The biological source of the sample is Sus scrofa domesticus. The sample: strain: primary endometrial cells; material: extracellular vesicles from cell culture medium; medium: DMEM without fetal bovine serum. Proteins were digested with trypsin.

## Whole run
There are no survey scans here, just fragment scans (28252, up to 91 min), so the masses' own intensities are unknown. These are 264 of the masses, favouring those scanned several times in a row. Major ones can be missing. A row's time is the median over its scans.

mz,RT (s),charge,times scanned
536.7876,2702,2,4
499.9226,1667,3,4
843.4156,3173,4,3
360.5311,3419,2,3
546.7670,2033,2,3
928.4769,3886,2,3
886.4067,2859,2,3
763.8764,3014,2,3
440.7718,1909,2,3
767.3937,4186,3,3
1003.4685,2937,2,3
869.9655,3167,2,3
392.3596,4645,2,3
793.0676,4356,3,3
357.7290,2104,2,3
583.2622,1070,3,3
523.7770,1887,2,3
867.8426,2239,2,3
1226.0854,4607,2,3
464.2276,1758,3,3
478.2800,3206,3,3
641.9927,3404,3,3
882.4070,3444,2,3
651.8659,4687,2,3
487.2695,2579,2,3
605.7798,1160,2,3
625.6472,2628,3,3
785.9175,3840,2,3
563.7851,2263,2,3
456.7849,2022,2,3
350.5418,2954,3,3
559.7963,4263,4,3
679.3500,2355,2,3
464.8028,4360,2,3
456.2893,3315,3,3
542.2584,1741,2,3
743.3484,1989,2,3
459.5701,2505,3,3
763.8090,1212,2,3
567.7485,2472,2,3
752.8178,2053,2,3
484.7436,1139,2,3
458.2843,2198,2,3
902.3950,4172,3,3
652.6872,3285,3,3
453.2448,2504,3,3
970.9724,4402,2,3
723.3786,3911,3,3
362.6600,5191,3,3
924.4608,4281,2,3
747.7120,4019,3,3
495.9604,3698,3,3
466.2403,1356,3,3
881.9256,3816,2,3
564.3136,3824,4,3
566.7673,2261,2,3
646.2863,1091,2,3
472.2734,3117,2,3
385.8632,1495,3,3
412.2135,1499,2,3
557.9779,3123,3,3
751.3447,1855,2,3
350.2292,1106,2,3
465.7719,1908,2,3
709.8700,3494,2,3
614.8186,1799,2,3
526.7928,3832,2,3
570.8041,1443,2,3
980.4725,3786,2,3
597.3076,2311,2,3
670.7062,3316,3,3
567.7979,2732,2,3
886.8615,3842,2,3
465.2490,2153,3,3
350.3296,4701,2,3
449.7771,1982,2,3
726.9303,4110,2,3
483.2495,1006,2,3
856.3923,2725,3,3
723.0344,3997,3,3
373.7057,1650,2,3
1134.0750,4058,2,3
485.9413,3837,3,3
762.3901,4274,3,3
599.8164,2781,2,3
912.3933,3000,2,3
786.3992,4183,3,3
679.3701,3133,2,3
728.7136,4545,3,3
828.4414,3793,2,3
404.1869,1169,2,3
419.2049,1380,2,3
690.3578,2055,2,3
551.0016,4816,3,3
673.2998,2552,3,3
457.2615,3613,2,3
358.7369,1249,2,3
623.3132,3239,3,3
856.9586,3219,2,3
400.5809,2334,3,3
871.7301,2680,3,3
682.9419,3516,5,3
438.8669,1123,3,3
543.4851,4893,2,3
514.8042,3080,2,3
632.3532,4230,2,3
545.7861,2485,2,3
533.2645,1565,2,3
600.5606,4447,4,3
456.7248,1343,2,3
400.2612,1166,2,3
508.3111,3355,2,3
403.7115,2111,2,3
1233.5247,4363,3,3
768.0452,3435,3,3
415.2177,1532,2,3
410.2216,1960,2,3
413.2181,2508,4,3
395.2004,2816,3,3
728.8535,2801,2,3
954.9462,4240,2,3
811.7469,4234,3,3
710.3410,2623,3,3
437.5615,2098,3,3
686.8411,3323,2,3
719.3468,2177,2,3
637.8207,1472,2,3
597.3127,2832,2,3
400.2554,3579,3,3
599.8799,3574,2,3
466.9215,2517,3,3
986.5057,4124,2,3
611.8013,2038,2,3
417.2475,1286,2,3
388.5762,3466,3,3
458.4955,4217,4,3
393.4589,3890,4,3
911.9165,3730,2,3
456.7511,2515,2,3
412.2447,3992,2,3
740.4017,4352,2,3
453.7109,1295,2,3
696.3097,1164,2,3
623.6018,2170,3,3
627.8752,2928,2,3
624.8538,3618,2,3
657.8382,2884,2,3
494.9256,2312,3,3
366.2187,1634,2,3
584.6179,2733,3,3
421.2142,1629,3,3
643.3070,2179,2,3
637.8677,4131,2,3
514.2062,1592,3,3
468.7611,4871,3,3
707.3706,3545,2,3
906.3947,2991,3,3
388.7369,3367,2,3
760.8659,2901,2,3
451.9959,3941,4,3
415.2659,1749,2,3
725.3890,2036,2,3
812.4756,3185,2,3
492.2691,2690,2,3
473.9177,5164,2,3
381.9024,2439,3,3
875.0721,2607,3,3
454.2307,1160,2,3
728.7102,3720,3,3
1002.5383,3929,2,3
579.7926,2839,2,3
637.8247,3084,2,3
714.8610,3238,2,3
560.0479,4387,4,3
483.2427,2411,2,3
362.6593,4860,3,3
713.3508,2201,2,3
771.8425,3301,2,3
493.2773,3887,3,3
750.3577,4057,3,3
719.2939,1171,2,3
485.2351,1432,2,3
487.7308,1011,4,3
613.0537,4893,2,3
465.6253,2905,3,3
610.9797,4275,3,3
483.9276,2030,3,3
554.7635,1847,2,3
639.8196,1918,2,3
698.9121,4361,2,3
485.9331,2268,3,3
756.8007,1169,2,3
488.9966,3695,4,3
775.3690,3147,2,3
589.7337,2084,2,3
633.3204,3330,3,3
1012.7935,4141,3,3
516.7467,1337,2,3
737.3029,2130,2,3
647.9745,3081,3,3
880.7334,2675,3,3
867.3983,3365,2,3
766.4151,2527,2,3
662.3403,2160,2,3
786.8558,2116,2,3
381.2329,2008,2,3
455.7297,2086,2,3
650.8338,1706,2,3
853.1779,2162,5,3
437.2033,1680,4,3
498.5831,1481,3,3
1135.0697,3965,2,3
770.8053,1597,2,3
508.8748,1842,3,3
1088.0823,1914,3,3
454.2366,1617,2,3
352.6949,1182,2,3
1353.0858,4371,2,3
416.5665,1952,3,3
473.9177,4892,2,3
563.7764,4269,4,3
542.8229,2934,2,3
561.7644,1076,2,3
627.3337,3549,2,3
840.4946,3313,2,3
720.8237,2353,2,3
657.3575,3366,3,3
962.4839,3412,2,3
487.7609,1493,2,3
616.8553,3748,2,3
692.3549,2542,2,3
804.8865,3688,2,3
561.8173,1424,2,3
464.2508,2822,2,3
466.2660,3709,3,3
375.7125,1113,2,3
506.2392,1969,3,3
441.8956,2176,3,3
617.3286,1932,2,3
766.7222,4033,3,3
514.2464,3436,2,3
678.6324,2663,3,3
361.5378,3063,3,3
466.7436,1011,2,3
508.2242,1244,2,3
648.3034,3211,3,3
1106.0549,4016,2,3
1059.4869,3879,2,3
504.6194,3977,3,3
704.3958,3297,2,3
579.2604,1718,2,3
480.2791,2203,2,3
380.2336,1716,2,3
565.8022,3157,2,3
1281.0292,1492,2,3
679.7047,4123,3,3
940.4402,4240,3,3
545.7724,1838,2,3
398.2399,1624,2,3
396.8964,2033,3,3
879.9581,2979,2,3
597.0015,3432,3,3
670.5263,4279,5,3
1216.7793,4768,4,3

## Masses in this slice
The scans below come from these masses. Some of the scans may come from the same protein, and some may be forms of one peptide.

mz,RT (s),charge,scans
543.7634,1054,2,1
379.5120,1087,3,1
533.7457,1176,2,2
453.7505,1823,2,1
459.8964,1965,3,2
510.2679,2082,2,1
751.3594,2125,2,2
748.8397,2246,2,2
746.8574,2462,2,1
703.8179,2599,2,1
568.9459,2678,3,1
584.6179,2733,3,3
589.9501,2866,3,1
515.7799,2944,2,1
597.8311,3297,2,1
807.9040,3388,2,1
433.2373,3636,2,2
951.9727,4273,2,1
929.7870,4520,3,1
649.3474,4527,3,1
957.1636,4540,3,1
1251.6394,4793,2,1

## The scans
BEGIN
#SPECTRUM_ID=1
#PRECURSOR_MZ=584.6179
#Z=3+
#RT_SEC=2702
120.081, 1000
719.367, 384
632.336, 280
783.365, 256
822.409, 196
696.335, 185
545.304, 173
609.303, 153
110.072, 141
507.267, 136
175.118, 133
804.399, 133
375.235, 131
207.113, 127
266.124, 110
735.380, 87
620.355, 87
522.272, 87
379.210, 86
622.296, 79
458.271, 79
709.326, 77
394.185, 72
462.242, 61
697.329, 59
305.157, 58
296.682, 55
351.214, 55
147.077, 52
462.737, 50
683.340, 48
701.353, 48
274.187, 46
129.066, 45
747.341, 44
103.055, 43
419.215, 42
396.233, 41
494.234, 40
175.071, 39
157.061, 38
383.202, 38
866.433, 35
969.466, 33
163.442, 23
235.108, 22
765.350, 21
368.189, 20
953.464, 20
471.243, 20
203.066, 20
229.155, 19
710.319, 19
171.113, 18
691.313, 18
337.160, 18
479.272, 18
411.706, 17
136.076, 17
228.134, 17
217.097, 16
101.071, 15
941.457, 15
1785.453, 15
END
Assigned peaks: imm(Q) (101.071) | imm(H) (110.072) | imm(F) (120.081) | GA internal (129.066) | SS-CO internal (147.077) | SS-H2O internal (157.061) | b2 (171.113) | SS internal (175.071) | y1 (175.118) | DS internal (203.066) | SF-CO internal (207.113) | SF-H2O internal (217.097) | SF internal (235.108) | HQ internal (266.124) | y2 (274.187) | y5(2+) (305.157) | AHQ internal (337.160) | a4 (351.214) | b7(2+) (368.189) | y3 (375.235) | b4 (379.210) | GAHQ internal (394.185) | b8(2+) (411.706) | y4-CH4SO (458.271) | a5 (479.272) | HQLD internal (494.234) | b5 (507.267) | y4 (522.272) | y5-CH4SO (545.304) | y5 (609.303) | b6 (620.355) | y6-CH4SO (632.336) | y6 (696.335) | y7-CH4SO (719.367) | b7 (735.380) | y13-NH3(2+) (747.341) | y7-H2O (765.350) | y7 (783.365) | b8-H2O (804.399) | b8 (822.409) | y8-CH4SO (866.433) | y9-CH4SO (953.464) | b9 (969.466)
Hits:
* LGAHQLDSFSSSM[Oxidation]TVR [0.99]

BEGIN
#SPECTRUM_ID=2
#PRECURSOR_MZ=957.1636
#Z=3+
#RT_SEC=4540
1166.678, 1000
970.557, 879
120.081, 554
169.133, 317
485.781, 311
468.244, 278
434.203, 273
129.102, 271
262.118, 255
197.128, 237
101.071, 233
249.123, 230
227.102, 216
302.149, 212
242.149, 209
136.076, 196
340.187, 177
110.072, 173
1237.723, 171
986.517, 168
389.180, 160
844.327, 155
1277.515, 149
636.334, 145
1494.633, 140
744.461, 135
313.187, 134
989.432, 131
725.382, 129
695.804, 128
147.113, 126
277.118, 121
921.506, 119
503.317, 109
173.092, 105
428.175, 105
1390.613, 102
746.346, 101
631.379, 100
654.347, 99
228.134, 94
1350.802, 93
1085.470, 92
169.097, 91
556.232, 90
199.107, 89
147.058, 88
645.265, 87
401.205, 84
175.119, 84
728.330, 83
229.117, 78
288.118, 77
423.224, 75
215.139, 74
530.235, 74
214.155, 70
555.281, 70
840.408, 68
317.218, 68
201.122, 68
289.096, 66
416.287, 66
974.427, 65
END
Assigned peaks: imm(Q) (101.071) | imm(F) (120.081) | y1-H2O (129.102) | y1 (147.113) | AP internal (169.097) | PV-CO internal (169.133) | b2 (173.092) | PV internal (197.128) | PE-CO internal (199.107) | IQ-CO internal (214.155) | PE internal (227.102) | NI internal (228.134) | IQ internal (242.149) | TF internal (249.123) | FN internal (262.118) | C[+71.0371]N internal (289.096) | b3-H2O (302.149) | QLA internal (313.187) | y3 (317.218) | PEI internal (340.187) | y4 (416.287) | PVPE internal (423.224) | PSQD internal (428.175) | b4 (434.203) | PEIQ internal (468.244) | y9(2+) (485.781) | y5 (503.317) | QC[+71.0371]NI internal (530.235) | PEIQS internal (555.281) | PSQDQ internal (556.232) | y6 (631.379) | PEIQSV internal (654.347) | b7-H2O (728.330) | y7 (744.461) | b7 (746.346) | y9 (970.557) | b9 (989.432) | y11 (1166.678) | y12 (1237.723) | b11 (1277.515) | y13 (1350.802) | b12 (1390.613)
Hits:
* ATFNPSQDQC[+71.0371]NIQLAPVPEIQSVAVK at M+1 [0.90]

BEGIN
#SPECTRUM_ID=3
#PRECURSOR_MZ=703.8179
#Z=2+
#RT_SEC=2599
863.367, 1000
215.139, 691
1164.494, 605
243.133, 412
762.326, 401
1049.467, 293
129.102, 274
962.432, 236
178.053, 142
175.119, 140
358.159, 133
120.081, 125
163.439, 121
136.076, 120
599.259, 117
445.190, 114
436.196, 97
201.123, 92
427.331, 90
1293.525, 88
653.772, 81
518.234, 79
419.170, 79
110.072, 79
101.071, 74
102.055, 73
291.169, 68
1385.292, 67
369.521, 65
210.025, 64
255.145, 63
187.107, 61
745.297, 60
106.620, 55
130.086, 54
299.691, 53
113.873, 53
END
Assigned peaks: imm(E) (102.055) | imm(Y) (136.076) | y1 (175.119) | SV internal (187.107) | VT internal (201.123) | a2 (215.139) | b2 (243.133) | b3 (358.159) | y3-NH3 (419.170) | y3 (436.196) | b4 (445.190) | y4 (599.259) | y5-NH3 (745.297) | y5 (762.326) | y6 (863.367) | y7 (962.432) | y8 (1049.467) | y9 (1164.494) | y10 (1293.525)
Hits:
* LEDSVTYYC[+71.0371]SR [0.90]

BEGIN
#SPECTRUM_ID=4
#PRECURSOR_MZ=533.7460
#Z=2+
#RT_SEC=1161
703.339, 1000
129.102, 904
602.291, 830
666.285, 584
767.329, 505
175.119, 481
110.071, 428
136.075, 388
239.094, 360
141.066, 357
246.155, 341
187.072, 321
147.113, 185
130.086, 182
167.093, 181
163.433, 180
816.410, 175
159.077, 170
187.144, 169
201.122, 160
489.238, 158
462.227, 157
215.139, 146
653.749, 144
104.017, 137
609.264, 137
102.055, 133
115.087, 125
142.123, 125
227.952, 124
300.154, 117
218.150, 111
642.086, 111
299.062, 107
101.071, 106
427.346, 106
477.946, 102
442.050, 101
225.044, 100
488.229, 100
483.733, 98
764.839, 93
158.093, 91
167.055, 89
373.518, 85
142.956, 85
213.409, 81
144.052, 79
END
Assigned peaks: imm(E) (102.055) | y1-NH3 (158.093) | a2 (159.077) | y1 (175.119) | b2 (187.072) | y2 (246.155) | b3 (300.154) | y4 (462.227) | y6-CH4SO (602.291) | y5 (609.264) | y6 (666.285) | y7-CH4SO (703.339) | y7 (767.329)
Hits:
* ADLTGM[Oxidation]SEAR [0.99]

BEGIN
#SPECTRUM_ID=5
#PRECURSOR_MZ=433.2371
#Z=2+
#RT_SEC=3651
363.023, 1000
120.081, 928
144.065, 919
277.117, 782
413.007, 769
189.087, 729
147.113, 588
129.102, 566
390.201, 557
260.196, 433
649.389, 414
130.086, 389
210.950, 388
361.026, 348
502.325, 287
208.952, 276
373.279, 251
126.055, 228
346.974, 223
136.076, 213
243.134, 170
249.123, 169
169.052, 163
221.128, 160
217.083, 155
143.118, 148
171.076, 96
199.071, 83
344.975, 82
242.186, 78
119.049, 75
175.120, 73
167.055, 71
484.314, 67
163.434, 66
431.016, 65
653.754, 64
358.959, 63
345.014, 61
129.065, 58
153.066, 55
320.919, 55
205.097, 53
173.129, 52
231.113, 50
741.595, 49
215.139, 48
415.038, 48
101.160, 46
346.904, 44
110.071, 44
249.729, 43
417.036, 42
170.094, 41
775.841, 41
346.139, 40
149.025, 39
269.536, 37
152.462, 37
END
Assigned peaks: imm(F) (120.081) | y1-H2O (129.102) | y1-NH3 (130.086) | y1 (147.113) | a2 (189.087) | b2-H2O (199.071) | b2 (217.083) | y2-H2O (242.186) | y2 (260.196) | b3-H2O (346.139) | y3 (373.279) | FEL internal (390.201) | y4-H2O (484.314) | y4 (502.325) | y5 (649.389)
Hits:
* DTFELLK [0.98]

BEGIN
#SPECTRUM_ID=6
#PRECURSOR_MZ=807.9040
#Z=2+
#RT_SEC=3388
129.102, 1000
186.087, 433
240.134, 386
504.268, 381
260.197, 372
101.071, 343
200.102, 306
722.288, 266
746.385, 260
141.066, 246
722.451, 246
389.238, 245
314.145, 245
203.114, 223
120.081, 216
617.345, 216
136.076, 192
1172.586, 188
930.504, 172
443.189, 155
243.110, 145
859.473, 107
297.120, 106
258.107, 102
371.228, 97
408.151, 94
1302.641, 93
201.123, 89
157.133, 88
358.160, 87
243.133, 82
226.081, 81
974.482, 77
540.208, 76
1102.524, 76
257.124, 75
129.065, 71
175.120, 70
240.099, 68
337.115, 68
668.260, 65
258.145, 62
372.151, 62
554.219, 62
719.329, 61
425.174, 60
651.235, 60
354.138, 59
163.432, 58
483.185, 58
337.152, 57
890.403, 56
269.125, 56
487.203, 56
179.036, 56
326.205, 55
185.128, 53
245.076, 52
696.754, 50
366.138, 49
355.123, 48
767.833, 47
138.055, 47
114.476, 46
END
Assigned peaks: imm(Q) (101.071) | b3 (186.087) | GAQ internal (257.124) | y2 (260.197) | b4-NH3 (297.120) | b4 (314.145) | QEN-H2O internal (354.138) | ELD internal (358.160) | y3-H2O (371.228) | QEN internal (372.151) | y3 (389.238) | b5-H2O (425.174) | b5 (443.189) | ELDE internal (487.203) | y4 (504.268) | b6-NH3 (540.208) | y5 (617.345) | b7-NH3 (668.260) | y6 (746.385) | y7 (859.473) | y8 (930.504)
Hits:
* GGAQENQALELDEKL [0.99]

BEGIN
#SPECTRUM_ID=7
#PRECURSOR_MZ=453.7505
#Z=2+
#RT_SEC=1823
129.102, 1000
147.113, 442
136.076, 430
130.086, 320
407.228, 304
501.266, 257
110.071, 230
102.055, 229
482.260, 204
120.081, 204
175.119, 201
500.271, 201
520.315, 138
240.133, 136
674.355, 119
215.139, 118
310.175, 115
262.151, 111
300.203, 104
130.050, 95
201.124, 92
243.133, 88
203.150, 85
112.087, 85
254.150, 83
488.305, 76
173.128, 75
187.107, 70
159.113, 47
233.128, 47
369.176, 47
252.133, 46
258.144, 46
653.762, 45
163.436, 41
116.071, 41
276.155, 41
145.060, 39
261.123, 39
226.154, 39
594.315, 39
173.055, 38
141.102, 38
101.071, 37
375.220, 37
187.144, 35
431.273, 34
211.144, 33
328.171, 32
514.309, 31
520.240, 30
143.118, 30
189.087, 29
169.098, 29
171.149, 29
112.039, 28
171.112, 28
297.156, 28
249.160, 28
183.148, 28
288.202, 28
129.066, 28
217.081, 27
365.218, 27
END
Assigned peaks: a1 (102.055) | y1-H2O (129.102) | b1 (130.050) | y1-NH3 (130.086) | imm(Y) (136.076) | y1 (147.113) | y2 (310.175) | b3-H2O (369.176) | y3 (407.228) | b4-H2O (482.260) | b4 (500.271) | y4 (520.315)
Hits:
* [Acetyl]-SEKLPYK [0.98]

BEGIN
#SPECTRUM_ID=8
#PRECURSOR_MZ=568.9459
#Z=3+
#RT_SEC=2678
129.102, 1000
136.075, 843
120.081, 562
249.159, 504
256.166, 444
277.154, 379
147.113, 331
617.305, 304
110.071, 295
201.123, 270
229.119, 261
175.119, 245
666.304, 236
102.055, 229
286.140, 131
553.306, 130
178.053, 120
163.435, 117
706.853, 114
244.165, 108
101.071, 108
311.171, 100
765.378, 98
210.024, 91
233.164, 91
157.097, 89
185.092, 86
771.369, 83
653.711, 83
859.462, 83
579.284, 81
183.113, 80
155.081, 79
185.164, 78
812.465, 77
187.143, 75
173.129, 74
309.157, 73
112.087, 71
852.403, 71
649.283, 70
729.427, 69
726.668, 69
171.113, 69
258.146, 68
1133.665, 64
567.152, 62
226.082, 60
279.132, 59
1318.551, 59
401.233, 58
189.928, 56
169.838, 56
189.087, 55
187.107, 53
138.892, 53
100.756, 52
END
Assigned peaks: -
Hits: unassigned

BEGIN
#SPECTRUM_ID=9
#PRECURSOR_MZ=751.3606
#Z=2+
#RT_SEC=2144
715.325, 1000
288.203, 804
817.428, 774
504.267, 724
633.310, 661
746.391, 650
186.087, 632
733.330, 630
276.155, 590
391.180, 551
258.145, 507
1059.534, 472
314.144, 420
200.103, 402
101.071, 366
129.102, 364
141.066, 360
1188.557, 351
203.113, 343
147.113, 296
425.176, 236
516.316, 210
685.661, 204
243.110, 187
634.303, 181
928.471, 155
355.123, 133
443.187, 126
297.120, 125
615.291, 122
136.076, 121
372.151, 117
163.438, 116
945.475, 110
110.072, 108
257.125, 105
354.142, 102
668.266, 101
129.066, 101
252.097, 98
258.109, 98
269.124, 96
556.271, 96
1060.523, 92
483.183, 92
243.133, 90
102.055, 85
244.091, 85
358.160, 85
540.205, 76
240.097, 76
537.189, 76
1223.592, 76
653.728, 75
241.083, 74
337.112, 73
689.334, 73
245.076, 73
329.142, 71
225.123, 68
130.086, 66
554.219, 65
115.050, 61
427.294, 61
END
Relative to scan 6, this peptide measures about 113.09 Da lighter. Recurring here: that scan's b3, b4 and b5. Shifted by that mass: scan 6's y2 to 147.113 (y1 here), y3 to 276.155 (y2 here), y4 to 391.180 (y3 here), y5 to 504.267 (y4 here), y6 to 633.310 (y5 here).
Assigned peaks: imm(Q) (101.071) | imm(E) (102.055) | b2 (115.050) | GA internal (129.066) | y1-H2O (129.102) | y1-NH3 (130.086) | y1 (147.113) | b3 (186.087) | AQ internal (200.103) | LE-H2O internal (225.123) | QE-H2O internal (240.097) | NQ internal (243.110) | LE internal (243.133) | EN internal (244.091) | DE internal (245.076) | GAQ internal (257.125) | QE internal (258.109) | y2-H2O (258.145) | y2 (276.155) | b4-NH3 (297.120) | b4 (314.144) | QEN-H2O internal (354.142) | ELD internal (358.160) | QEN internal (372.151) | y3 (391.180) | b5-H2O (425.176) | b5 (443.187) | y4 (504.267) | b6-NH3 (540.205) | y5-H2O (615.291) | y5 (633.310) | b7-NH3 (668.266) | y6 (746.391) | y7 (817.428) | y8-NH3 (928.471) | y8 (945.475) | y9 (1059.534) | y10 (1188.557)
Hits:
* GGAQENQALELDEK [0.99]

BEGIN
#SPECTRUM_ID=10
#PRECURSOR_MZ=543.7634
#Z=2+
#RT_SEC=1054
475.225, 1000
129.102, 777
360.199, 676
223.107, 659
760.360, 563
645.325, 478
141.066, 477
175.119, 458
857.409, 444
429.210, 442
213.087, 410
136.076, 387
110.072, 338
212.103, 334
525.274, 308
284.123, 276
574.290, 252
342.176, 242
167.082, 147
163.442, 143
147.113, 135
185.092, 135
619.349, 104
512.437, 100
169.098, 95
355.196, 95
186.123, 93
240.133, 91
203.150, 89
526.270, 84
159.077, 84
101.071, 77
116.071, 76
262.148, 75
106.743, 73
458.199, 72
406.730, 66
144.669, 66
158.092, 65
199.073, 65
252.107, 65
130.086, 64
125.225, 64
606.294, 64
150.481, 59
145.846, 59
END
Assigned peaks: imm(Q) (101.071) | b2-H2O (141.066) | y1-NH3 (158.092) | b2 (159.077) | AP internal (169.098) | y1 (175.119) | PD-CO internal (185.092) | b3-H2O (212.103) | PD internal (213.087) | APD internal (284.123) | y3 (360.199) | y8(2+) (429.210) | y4-NH3 (458.199) | y4 (475.225) | y5 (574.290) | y6 (645.325) | y7 (760.360) | y8 (857.409)
Hits:
* GTAPDAVN[Deamidated]GQR [0.99]

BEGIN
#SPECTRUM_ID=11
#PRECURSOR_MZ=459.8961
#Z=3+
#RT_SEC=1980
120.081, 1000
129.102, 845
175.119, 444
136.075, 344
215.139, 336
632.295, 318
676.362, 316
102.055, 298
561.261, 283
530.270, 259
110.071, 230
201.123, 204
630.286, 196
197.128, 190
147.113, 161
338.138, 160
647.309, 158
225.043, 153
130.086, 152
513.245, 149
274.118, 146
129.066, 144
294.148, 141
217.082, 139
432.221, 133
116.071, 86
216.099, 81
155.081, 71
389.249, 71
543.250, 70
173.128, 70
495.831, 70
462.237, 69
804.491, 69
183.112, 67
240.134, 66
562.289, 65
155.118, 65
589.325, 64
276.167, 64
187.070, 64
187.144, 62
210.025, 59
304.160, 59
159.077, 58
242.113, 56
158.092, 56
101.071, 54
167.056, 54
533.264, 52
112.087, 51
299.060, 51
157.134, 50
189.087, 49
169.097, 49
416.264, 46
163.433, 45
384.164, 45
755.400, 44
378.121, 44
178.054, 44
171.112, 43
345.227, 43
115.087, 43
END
Assigned peaks: imm(Q) (101.071) | imm(E) (102.055) | imm(R-NH3) (112.087) | imm(F) (120.081) | y1-NH3 (158.092) | y1 (175.119) | b2 (276.167) | y2 (304.160) | y3 (432.221) | b4 (462.237) | b5 (533.264) | y4-H2O (543.250) | y4 (561.261) | b6-NH3 (630.286) | y5 (632.295) | b6 (647.309)
Hits:
* KFDAANVAEQER [0.99]

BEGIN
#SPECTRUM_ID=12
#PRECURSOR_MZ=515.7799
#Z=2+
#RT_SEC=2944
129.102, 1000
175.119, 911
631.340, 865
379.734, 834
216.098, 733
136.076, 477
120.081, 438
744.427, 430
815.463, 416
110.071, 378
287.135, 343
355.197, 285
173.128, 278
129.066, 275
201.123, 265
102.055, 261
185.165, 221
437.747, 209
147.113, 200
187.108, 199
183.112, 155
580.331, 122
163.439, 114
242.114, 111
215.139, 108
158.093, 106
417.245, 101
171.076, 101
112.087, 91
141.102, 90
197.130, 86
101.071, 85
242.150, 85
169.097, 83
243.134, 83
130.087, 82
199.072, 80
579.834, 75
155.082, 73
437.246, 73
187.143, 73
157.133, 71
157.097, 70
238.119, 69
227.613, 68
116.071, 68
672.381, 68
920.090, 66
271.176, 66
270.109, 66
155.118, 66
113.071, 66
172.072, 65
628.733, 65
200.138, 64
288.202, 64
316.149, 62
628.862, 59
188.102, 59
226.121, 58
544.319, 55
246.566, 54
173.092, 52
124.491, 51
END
Assigned peaks: imm(E) (102.055) | imm(R-NH3) (112.087) | y1-NH3 (158.093) | y1 (175.119) | a2 (188.102) | b2-NH3 (199.072) | b2 (216.098) | b3-NH3 (270.109) | b3 (287.135) | y3 (417.245) | y5 (631.340) | y6 (744.427) | y7 (815.463)
Hits:
* TNAIDVLER [0.98]

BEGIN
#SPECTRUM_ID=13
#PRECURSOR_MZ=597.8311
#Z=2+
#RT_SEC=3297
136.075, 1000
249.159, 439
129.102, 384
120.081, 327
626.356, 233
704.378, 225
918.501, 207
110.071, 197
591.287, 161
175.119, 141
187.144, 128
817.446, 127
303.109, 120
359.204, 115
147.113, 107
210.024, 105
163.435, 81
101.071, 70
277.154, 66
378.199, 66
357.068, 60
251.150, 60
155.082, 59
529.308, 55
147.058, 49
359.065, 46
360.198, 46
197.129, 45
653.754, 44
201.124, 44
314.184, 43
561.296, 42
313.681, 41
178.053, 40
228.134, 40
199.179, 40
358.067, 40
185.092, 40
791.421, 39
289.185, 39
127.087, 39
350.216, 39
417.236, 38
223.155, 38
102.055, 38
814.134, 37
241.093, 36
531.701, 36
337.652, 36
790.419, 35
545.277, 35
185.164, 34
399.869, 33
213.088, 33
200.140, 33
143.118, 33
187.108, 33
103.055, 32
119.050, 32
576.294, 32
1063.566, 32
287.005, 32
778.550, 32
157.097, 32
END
Assigned peaks: imm(Q) (101.071) | y1-H2O (129.102) | imm(Y) (136.075) | y1 (147.113) | y2-H2O (200.140) | y2-NH3 (201.124) | a2 (249.159) | b2 (277.154) | y3 (289.185) | C[+71.0371]Q internal (303.109) | b3 (378.199) | y4 (417.236) | y5 (591.287) | y6 (704.378) | y7 (817.446) | y8 (918.501) | y9-H2O (1063.566)
Hits:
* LYTLLC[+71.0371]QAAK [0.90]
Looks chimeric with: HIVLSGGSTM[Oxidation]YPGLPSR (3+, m/z 596.64): y1 (175.119) | b2 (251.150) | b3 (350.216) | y3 (359.204) | y5 (529.308) | y6 (626.356)

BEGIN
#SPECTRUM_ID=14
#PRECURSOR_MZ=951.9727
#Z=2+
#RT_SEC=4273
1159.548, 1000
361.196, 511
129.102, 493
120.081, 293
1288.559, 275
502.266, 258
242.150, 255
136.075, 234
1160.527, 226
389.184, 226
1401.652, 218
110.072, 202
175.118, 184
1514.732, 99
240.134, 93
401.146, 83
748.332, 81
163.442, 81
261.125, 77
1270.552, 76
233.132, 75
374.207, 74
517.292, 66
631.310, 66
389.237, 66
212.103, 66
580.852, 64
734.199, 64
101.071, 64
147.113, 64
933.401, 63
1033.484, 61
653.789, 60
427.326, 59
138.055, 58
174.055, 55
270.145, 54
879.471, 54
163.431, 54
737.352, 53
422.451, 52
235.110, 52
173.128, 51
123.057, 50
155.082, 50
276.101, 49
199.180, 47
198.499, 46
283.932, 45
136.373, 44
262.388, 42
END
Assigned peaks: imm(Q) (101.071) | y1 (175.118) | PN internal (212.103) | M[Oxidation]L-CO internal (233.132) | b2 (242.150) | M[Oxidation]L internal (261.125) | QM[Oxidation] internal (276.101) | y2 (361.196) | M[Oxidation]LL internal (374.207) | b3 (389.184) | b4 (502.266) | y6 (748.332) | y10 (1159.548) | y11-H2O (1270.552) | y12 (1401.652) | y13 (1514.732)
Hits:
* LQM[Oxidation]LLEPNSITGNDWR [0.90]

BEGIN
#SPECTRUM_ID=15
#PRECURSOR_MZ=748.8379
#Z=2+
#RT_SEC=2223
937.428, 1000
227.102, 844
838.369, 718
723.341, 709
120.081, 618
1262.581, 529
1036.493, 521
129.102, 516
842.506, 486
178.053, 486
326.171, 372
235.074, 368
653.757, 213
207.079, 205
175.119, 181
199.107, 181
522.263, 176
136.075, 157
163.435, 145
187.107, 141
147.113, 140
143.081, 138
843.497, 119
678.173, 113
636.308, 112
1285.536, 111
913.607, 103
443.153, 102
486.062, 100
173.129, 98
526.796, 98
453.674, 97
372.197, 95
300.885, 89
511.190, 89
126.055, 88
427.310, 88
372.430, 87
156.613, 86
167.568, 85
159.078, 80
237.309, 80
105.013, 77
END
Assigned peaks: imm(Y) (136.075) | y1 (175.119) | PE-CO internal (199.107) | a2 (207.079) | PE internal (227.102) | b2 (235.074) | PEV internal (326.171) | b4-H2O (443.153) | y4 (522.263) | y5 (636.308) | y6 (723.341) | y7 (838.369) | y8 (937.428) | y9 (1036.493) | y11 (1262.581)
Hits:
* M[Oxidation]SPEVVDSNPYSR [0.99]

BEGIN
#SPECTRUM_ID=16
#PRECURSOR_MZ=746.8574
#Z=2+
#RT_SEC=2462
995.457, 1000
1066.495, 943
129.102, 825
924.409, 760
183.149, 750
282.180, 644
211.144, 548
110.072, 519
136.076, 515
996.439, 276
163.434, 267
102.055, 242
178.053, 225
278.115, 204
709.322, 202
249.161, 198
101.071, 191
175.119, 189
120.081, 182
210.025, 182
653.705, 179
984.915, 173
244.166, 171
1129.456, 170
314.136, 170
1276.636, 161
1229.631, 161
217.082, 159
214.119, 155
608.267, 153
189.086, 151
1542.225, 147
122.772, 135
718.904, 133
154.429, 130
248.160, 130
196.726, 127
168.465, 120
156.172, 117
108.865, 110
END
Assigned peaks: imm(E) (102.055) | imm(F) (120.081) | y1 (175.119) | a2 (189.086) | b2 (217.082) | PLA internal (282.180) | b3 (314.136) | y6 (709.322) | y8 (924.409) | y9 (995.457) | y10 (1066.495) | y12 (1276.636)
Hits:
* SEPLAATNTGDFNR [0.99]

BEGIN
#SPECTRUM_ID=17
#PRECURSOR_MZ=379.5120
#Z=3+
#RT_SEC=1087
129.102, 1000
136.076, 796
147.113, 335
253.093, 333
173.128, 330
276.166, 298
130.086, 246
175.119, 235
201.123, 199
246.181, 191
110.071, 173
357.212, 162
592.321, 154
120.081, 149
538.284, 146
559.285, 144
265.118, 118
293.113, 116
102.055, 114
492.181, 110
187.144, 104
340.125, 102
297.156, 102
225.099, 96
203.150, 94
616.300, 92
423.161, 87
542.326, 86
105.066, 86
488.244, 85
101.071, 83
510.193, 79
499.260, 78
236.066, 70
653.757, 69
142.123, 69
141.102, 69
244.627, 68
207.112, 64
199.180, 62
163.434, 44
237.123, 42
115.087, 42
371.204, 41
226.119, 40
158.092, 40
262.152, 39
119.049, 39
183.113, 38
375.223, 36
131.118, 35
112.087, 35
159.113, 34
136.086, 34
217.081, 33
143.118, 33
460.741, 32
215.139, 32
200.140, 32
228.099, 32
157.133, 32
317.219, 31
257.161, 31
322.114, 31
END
Assigned peaks: imm(E) (102.055) | imm(H) (110.071) | y1-H2O (129.102) | y1-NH3 (130.086) | imm(Y) (136.076) | y1 (147.113) | a2 (225.099) | y2 (246.181) | b2 (253.093) | b3-H2O (322.114) | b3 (340.125) | y3-H2O (357.212) | y3 (375.223) | b4-H2O (423.161) | b5-H2O (510.193) | y4 (538.284)
Hits:
* DHSTSAYEVK [0.99]

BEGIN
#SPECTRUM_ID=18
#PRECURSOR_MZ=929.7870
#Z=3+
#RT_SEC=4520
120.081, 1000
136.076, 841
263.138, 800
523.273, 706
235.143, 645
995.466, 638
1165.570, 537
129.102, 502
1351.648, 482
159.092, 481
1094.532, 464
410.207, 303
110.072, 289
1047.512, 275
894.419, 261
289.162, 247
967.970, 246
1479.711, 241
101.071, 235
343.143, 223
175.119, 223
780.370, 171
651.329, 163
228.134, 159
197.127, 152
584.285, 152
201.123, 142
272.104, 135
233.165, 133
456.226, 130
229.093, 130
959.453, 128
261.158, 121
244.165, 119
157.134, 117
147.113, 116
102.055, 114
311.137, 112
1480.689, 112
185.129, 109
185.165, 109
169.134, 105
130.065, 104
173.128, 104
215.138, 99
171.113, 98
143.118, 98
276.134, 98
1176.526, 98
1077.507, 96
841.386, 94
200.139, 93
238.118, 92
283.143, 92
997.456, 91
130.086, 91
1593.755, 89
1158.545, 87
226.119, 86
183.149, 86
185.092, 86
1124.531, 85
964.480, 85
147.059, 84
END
Assigned peaks: imm(Q) (101.071) | imm(E) (102.055) | imm(H) (110.072) | imm(F) (120.081) | imm(Y) (136.076) | AV-CO internal (143.118) | AL-CO internal (157.134) | imm(W) (159.092) | AV internal (171.113) | VT-CO internal (173.128) | y1 (175.119) | AL internal (185.129) | LN-CO internal (200.139) | VT internal (201.123) | QP internal (226.119) | LN internal (228.134) | NN internal (229.093) | FL-CO internal (233.165) | a2 (235.143) | FL internal (261.158) | b2 (263.138) | PC[+71.0371] internal (272.104) | YF-CO internal (283.143) | y3 (289.162) | YF internal (311.137) | PC[+71.0371]A internal (343.143) | b3 (410.207) | PC[+71.0371]AL internal (456.226) | y5 (523.273) | PC[+71.0371]ALQ internal (584.285) | y6 (651.329) | y7 (780.370) | y8 (894.419) | y17-NH3(2+) (959.453) | y17(2+) (967.970) | y9 (995.466) | y10-NH3 (1077.507) | y10 (1094.532) | y11 (1165.570) | y12 (1351.648) | y13 (1479.711)
Hits:
* VYFLNNTPC[+71.0371]ALQWAVTNEQPHGGR at M+1 [0.70]
* VYFLN[+0.9840]NTPC[+71.0371]ALQWAVTNEQPHGGR [0.10]
* VYFLNN[+0.9840]TPC[+71.0371]ALQWAVTNEQPHGGR [0.10]

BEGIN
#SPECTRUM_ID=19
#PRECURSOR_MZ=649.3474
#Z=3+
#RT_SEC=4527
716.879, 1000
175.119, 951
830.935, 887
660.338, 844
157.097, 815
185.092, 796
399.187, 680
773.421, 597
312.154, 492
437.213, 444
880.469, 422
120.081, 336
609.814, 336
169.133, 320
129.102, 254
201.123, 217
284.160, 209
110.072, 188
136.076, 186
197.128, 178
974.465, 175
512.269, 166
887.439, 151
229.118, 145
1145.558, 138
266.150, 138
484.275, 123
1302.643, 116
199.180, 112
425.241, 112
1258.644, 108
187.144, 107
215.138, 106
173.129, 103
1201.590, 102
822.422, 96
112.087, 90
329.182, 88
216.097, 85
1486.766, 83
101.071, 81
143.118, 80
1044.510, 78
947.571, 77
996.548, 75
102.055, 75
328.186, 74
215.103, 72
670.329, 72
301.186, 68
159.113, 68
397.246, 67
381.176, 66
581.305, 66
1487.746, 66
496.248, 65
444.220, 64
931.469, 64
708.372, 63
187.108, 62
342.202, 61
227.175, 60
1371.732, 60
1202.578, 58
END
Assigned peaks: imm(R-NH3) (112.087) | imm(F) (120.081) | a2 (157.097) | PV-CO internal (169.133) | IS-CO internal (173.129) | y1 (175.119) | b2 (185.092) | VD-CO internal (187.108) | IT-CO internal (187.144) | PV internal (197.128) | II-CO internal (199.180) | IS internal (201.123) | VD internal (215.103) | IT internal (215.138) | TGG internal (216.097) | II internal (227.175) | DI internal (229.118) | b3-H2O (266.150) | b3 (284.160) | PVD internal (312.154) | VDI internal (328.186) | ITGG internal (329.182) | DII internal (342.202) | b4-H2O (381.176) | ISPV internal (397.246) | b4 (399.187) | PVDI internal (425.241) | y3 (437.213) | y7-NH3(2+) (444.220) | a5 (484.275) | y8(2+) (496.248) | b5 (512.269) | y10(2+) (581.305) | y11(2+) (609.814) | y12(2+) (660.338) | y13-NH3(2+) (708.372) | y13(2+) (716.879) | y14(2+) (773.421) | y15(2+) (830.935) | y16(2+) (880.469) | y7-NH3 (887.439) | y8-NH3 (974.465) | y11-NH3 (1201.590) | y12-NH3 (1302.643)
Hits:
* SPVDIITGGISPVRDFDR at M+2 [0.99]

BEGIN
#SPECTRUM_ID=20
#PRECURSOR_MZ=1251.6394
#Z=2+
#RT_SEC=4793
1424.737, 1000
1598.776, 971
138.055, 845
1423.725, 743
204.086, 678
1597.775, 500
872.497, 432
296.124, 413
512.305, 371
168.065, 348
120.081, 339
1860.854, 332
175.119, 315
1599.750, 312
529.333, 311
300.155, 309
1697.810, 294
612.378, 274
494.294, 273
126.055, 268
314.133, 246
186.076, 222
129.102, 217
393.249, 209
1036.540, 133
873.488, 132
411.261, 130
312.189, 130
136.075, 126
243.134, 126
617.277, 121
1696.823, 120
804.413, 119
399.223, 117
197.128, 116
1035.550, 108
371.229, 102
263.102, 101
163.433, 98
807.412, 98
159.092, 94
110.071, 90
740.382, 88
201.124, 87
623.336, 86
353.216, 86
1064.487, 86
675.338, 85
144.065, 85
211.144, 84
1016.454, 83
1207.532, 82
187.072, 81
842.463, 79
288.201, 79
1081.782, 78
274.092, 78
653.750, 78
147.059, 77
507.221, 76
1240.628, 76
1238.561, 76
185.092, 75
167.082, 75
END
Assigned peaks: imm(F) (120.081) | imm(Y) (136.075) | y1 (175.119) | b2 (187.072) | y2 (288.201) | b3 (300.155) | a4 (371.229) | b4 (399.223) | b5-H2O (494.294) | b5 (512.305) | y5 (612.378) | b6-H2O (623.336) | b7 (804.413) | y7 (872.497) | y8 (1035.550) | y12 (1423.725) | y12 iso1 (1424.737) | y13 (1597.775) | y13 iso1 (1598.776) | y14 (1696.823)
Hits:
* EGLVLEYVC[+71.0371]PSGFYPYPVQIR at M+2 [0.90]

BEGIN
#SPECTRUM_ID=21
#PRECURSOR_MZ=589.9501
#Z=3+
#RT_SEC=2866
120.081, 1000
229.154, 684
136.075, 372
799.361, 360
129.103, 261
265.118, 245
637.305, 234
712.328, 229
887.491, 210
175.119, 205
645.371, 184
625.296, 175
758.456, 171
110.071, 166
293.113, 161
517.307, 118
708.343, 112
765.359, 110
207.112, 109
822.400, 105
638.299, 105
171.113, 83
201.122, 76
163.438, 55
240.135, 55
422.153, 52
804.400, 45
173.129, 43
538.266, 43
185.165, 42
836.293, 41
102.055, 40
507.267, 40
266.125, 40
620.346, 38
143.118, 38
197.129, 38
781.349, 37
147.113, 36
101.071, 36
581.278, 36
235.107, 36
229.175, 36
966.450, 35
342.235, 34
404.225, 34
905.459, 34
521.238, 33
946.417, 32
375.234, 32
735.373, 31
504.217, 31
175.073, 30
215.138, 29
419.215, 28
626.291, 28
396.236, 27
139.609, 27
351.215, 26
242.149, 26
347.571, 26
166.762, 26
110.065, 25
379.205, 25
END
Compared with scan 1, this peptide measures about 16.00 Da heavier. The peaks in common include scan 1's b2, b4, b5, b6, b7, b8, y1 and y3. Shifted by that mass: scan 1's y4 to 538.266, y5 to 625.296, y6 to 712.328, y7 to 799.361.
Assigned peaks: imm(Q) (101.071) | imm(H) (110.071) | imm(F) (120.081) | a2 (143.118) | b2 (171.113) | y1 (175.119) | b3 (242.149) | GAH internal (266.125) | a4 (351.215) | y3 (375.234) | b4 (379.205) | b5 (507.267) | y4-NH3 (521.238) | y4 (538.266) | b6 (620.346) | y5 (625.296) | y6 (712.328) | b7 (735.373) | y7-H2O (781.349) | y7 (799.361) | b8-H2O (804.400) | b8 (822.400) | y8 (946.417)
Hits:
* LGAHQLDSFSSSM[Dioxidation]TVR [0.90]

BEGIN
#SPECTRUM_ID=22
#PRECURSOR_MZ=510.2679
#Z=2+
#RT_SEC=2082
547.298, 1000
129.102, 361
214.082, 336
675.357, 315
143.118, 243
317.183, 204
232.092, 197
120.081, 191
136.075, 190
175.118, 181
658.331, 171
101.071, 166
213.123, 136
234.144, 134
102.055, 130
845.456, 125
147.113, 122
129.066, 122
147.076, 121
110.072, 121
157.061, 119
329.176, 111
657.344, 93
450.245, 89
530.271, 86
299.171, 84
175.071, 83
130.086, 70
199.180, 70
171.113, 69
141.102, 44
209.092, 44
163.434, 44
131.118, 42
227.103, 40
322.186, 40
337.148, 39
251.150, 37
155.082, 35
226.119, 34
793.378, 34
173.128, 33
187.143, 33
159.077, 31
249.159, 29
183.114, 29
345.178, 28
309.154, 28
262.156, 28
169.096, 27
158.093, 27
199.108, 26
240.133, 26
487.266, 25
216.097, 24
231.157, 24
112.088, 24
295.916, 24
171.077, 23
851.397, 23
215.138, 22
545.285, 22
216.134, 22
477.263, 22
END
Assigned peaks: imm(Q) (101.071) | imm(R-NH3) (112.088) | imm(F) (120.081) | GA internal (129.066) | GI-CO internal (143.118) | a2 (147.076) | PG internal (155.082) | b2-H2O (157.061) | y1-NH3 (158.093) | GI internal (171.113) | b2 (175.071) | y1 (175.118) | b3-H2O (214.082) | QP internal (226.119) | b3 (232.092) | GIQ internal (299.171) | a4 (317.183) | y2 (322.186) | b4 (345.178) | y4 (450.245) | y5-NH3 (530.271) | y5 (547.298) | y6-NH3 (658.331) | y6 (675.357) | y8 (845.456)
Hits:
* SSGIQPGAFR [0.99]

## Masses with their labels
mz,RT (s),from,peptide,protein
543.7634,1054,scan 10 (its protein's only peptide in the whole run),GTAPDAVN[Deamidated]GQR,LRBA (rests on one peptide)
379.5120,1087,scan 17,DHSTSAYEVK,PRSS8
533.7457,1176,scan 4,ADLTGM[Oxidation]SEAR,SERPINB1
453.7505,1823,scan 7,[Acetyl]-SEKLPYK,AHCY
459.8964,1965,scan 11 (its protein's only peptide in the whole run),KFDAANVAEQER,PA14 (rests on one peptide)
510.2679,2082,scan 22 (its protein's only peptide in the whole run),SSGIQPGAFR,Opticin isoform X1 (A0A480TMV2) (rests on one peptide)
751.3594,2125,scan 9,GGAQENQALELDEK,UNC5CL
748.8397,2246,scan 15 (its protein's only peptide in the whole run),M[Oxidation]SPEVVDSNPYSR,UBA5 (rests on one peptide)
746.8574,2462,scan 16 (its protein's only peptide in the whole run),SEPLAATNTGDFNR,THBS4 (rests on one peptide)
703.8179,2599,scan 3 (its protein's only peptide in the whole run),LEDSVTYYC[+71.0371]SR,CFB (rests on one peptide)
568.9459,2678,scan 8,unknown,-
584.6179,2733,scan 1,LGAHQLDSFSSSM[Oxidation]TVR,PRSS8
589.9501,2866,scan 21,LGAHQLDSFSSSM[Dioxidation]TVR,PRSS8
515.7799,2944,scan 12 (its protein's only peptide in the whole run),TNAIDVLER,Uteroferrin-associated basic protein 2 (P46202) (rests on one peptide)
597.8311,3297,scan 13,LYTLLC[+71.0371]QAAK,PODXL
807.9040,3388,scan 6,GGAQENQALELDEKL,UNC5CL
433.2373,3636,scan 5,DTFELLK,PODXL
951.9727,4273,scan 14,LQM[Oxidation]LLEPNSITGNDWR,UNC5CL
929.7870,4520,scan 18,VYFLNNTPC[+71.0371]ALQWAVTNEQPHGGR at M+1 (uncertain),UNC5CL
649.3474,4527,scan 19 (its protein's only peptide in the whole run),SPVDIITGGISPVRDFDR at M+2,LRBA (rests on one peptide)
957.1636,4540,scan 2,ATFNPSQDQC[+71.0371]NIQLAPVPEIQSVAVK at M+1,PODXL
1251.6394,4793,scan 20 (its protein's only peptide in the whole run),EGLVLEYVC[+71.0371]PSGFYPYPVQIR at M+2,CFB (rests on one peptide)

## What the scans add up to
- Scans 1, 17 and 21: 2 peptides of Peptidase S1 domain-containing protein (PRSS8, A0A8D0TX74). These scans cover residues 92-117 of its 344 residues.
- Scans 2, 5 and 13: 3 peptides of Podocalyxin (PODXL, A0A8D0XBD5). These scans cover residues 334-369 and 381-387 of its 516 residues.
- Scans 3 and 20: 2 peptides of Complement factor B (CFB, Q03710). These scans cover residues 54-74 and 183-193 of its 765 residues.
- Scans 6, 9, 14 and 18: 4 peptides of UNC5C-like protein (UNC5CL, A0A8D1JXH3). These scans cover residues 268-291, 417-432 and 505-519 of its 519 residues.
- Scans 10 and 19: 2 peptides of Lipopolysaccharide-responsive and beige-like anchor protein (LRBA, A0A0B8RTI4). These scans cover residues 1286-1296 and 1489-1506 of its 2855 residues.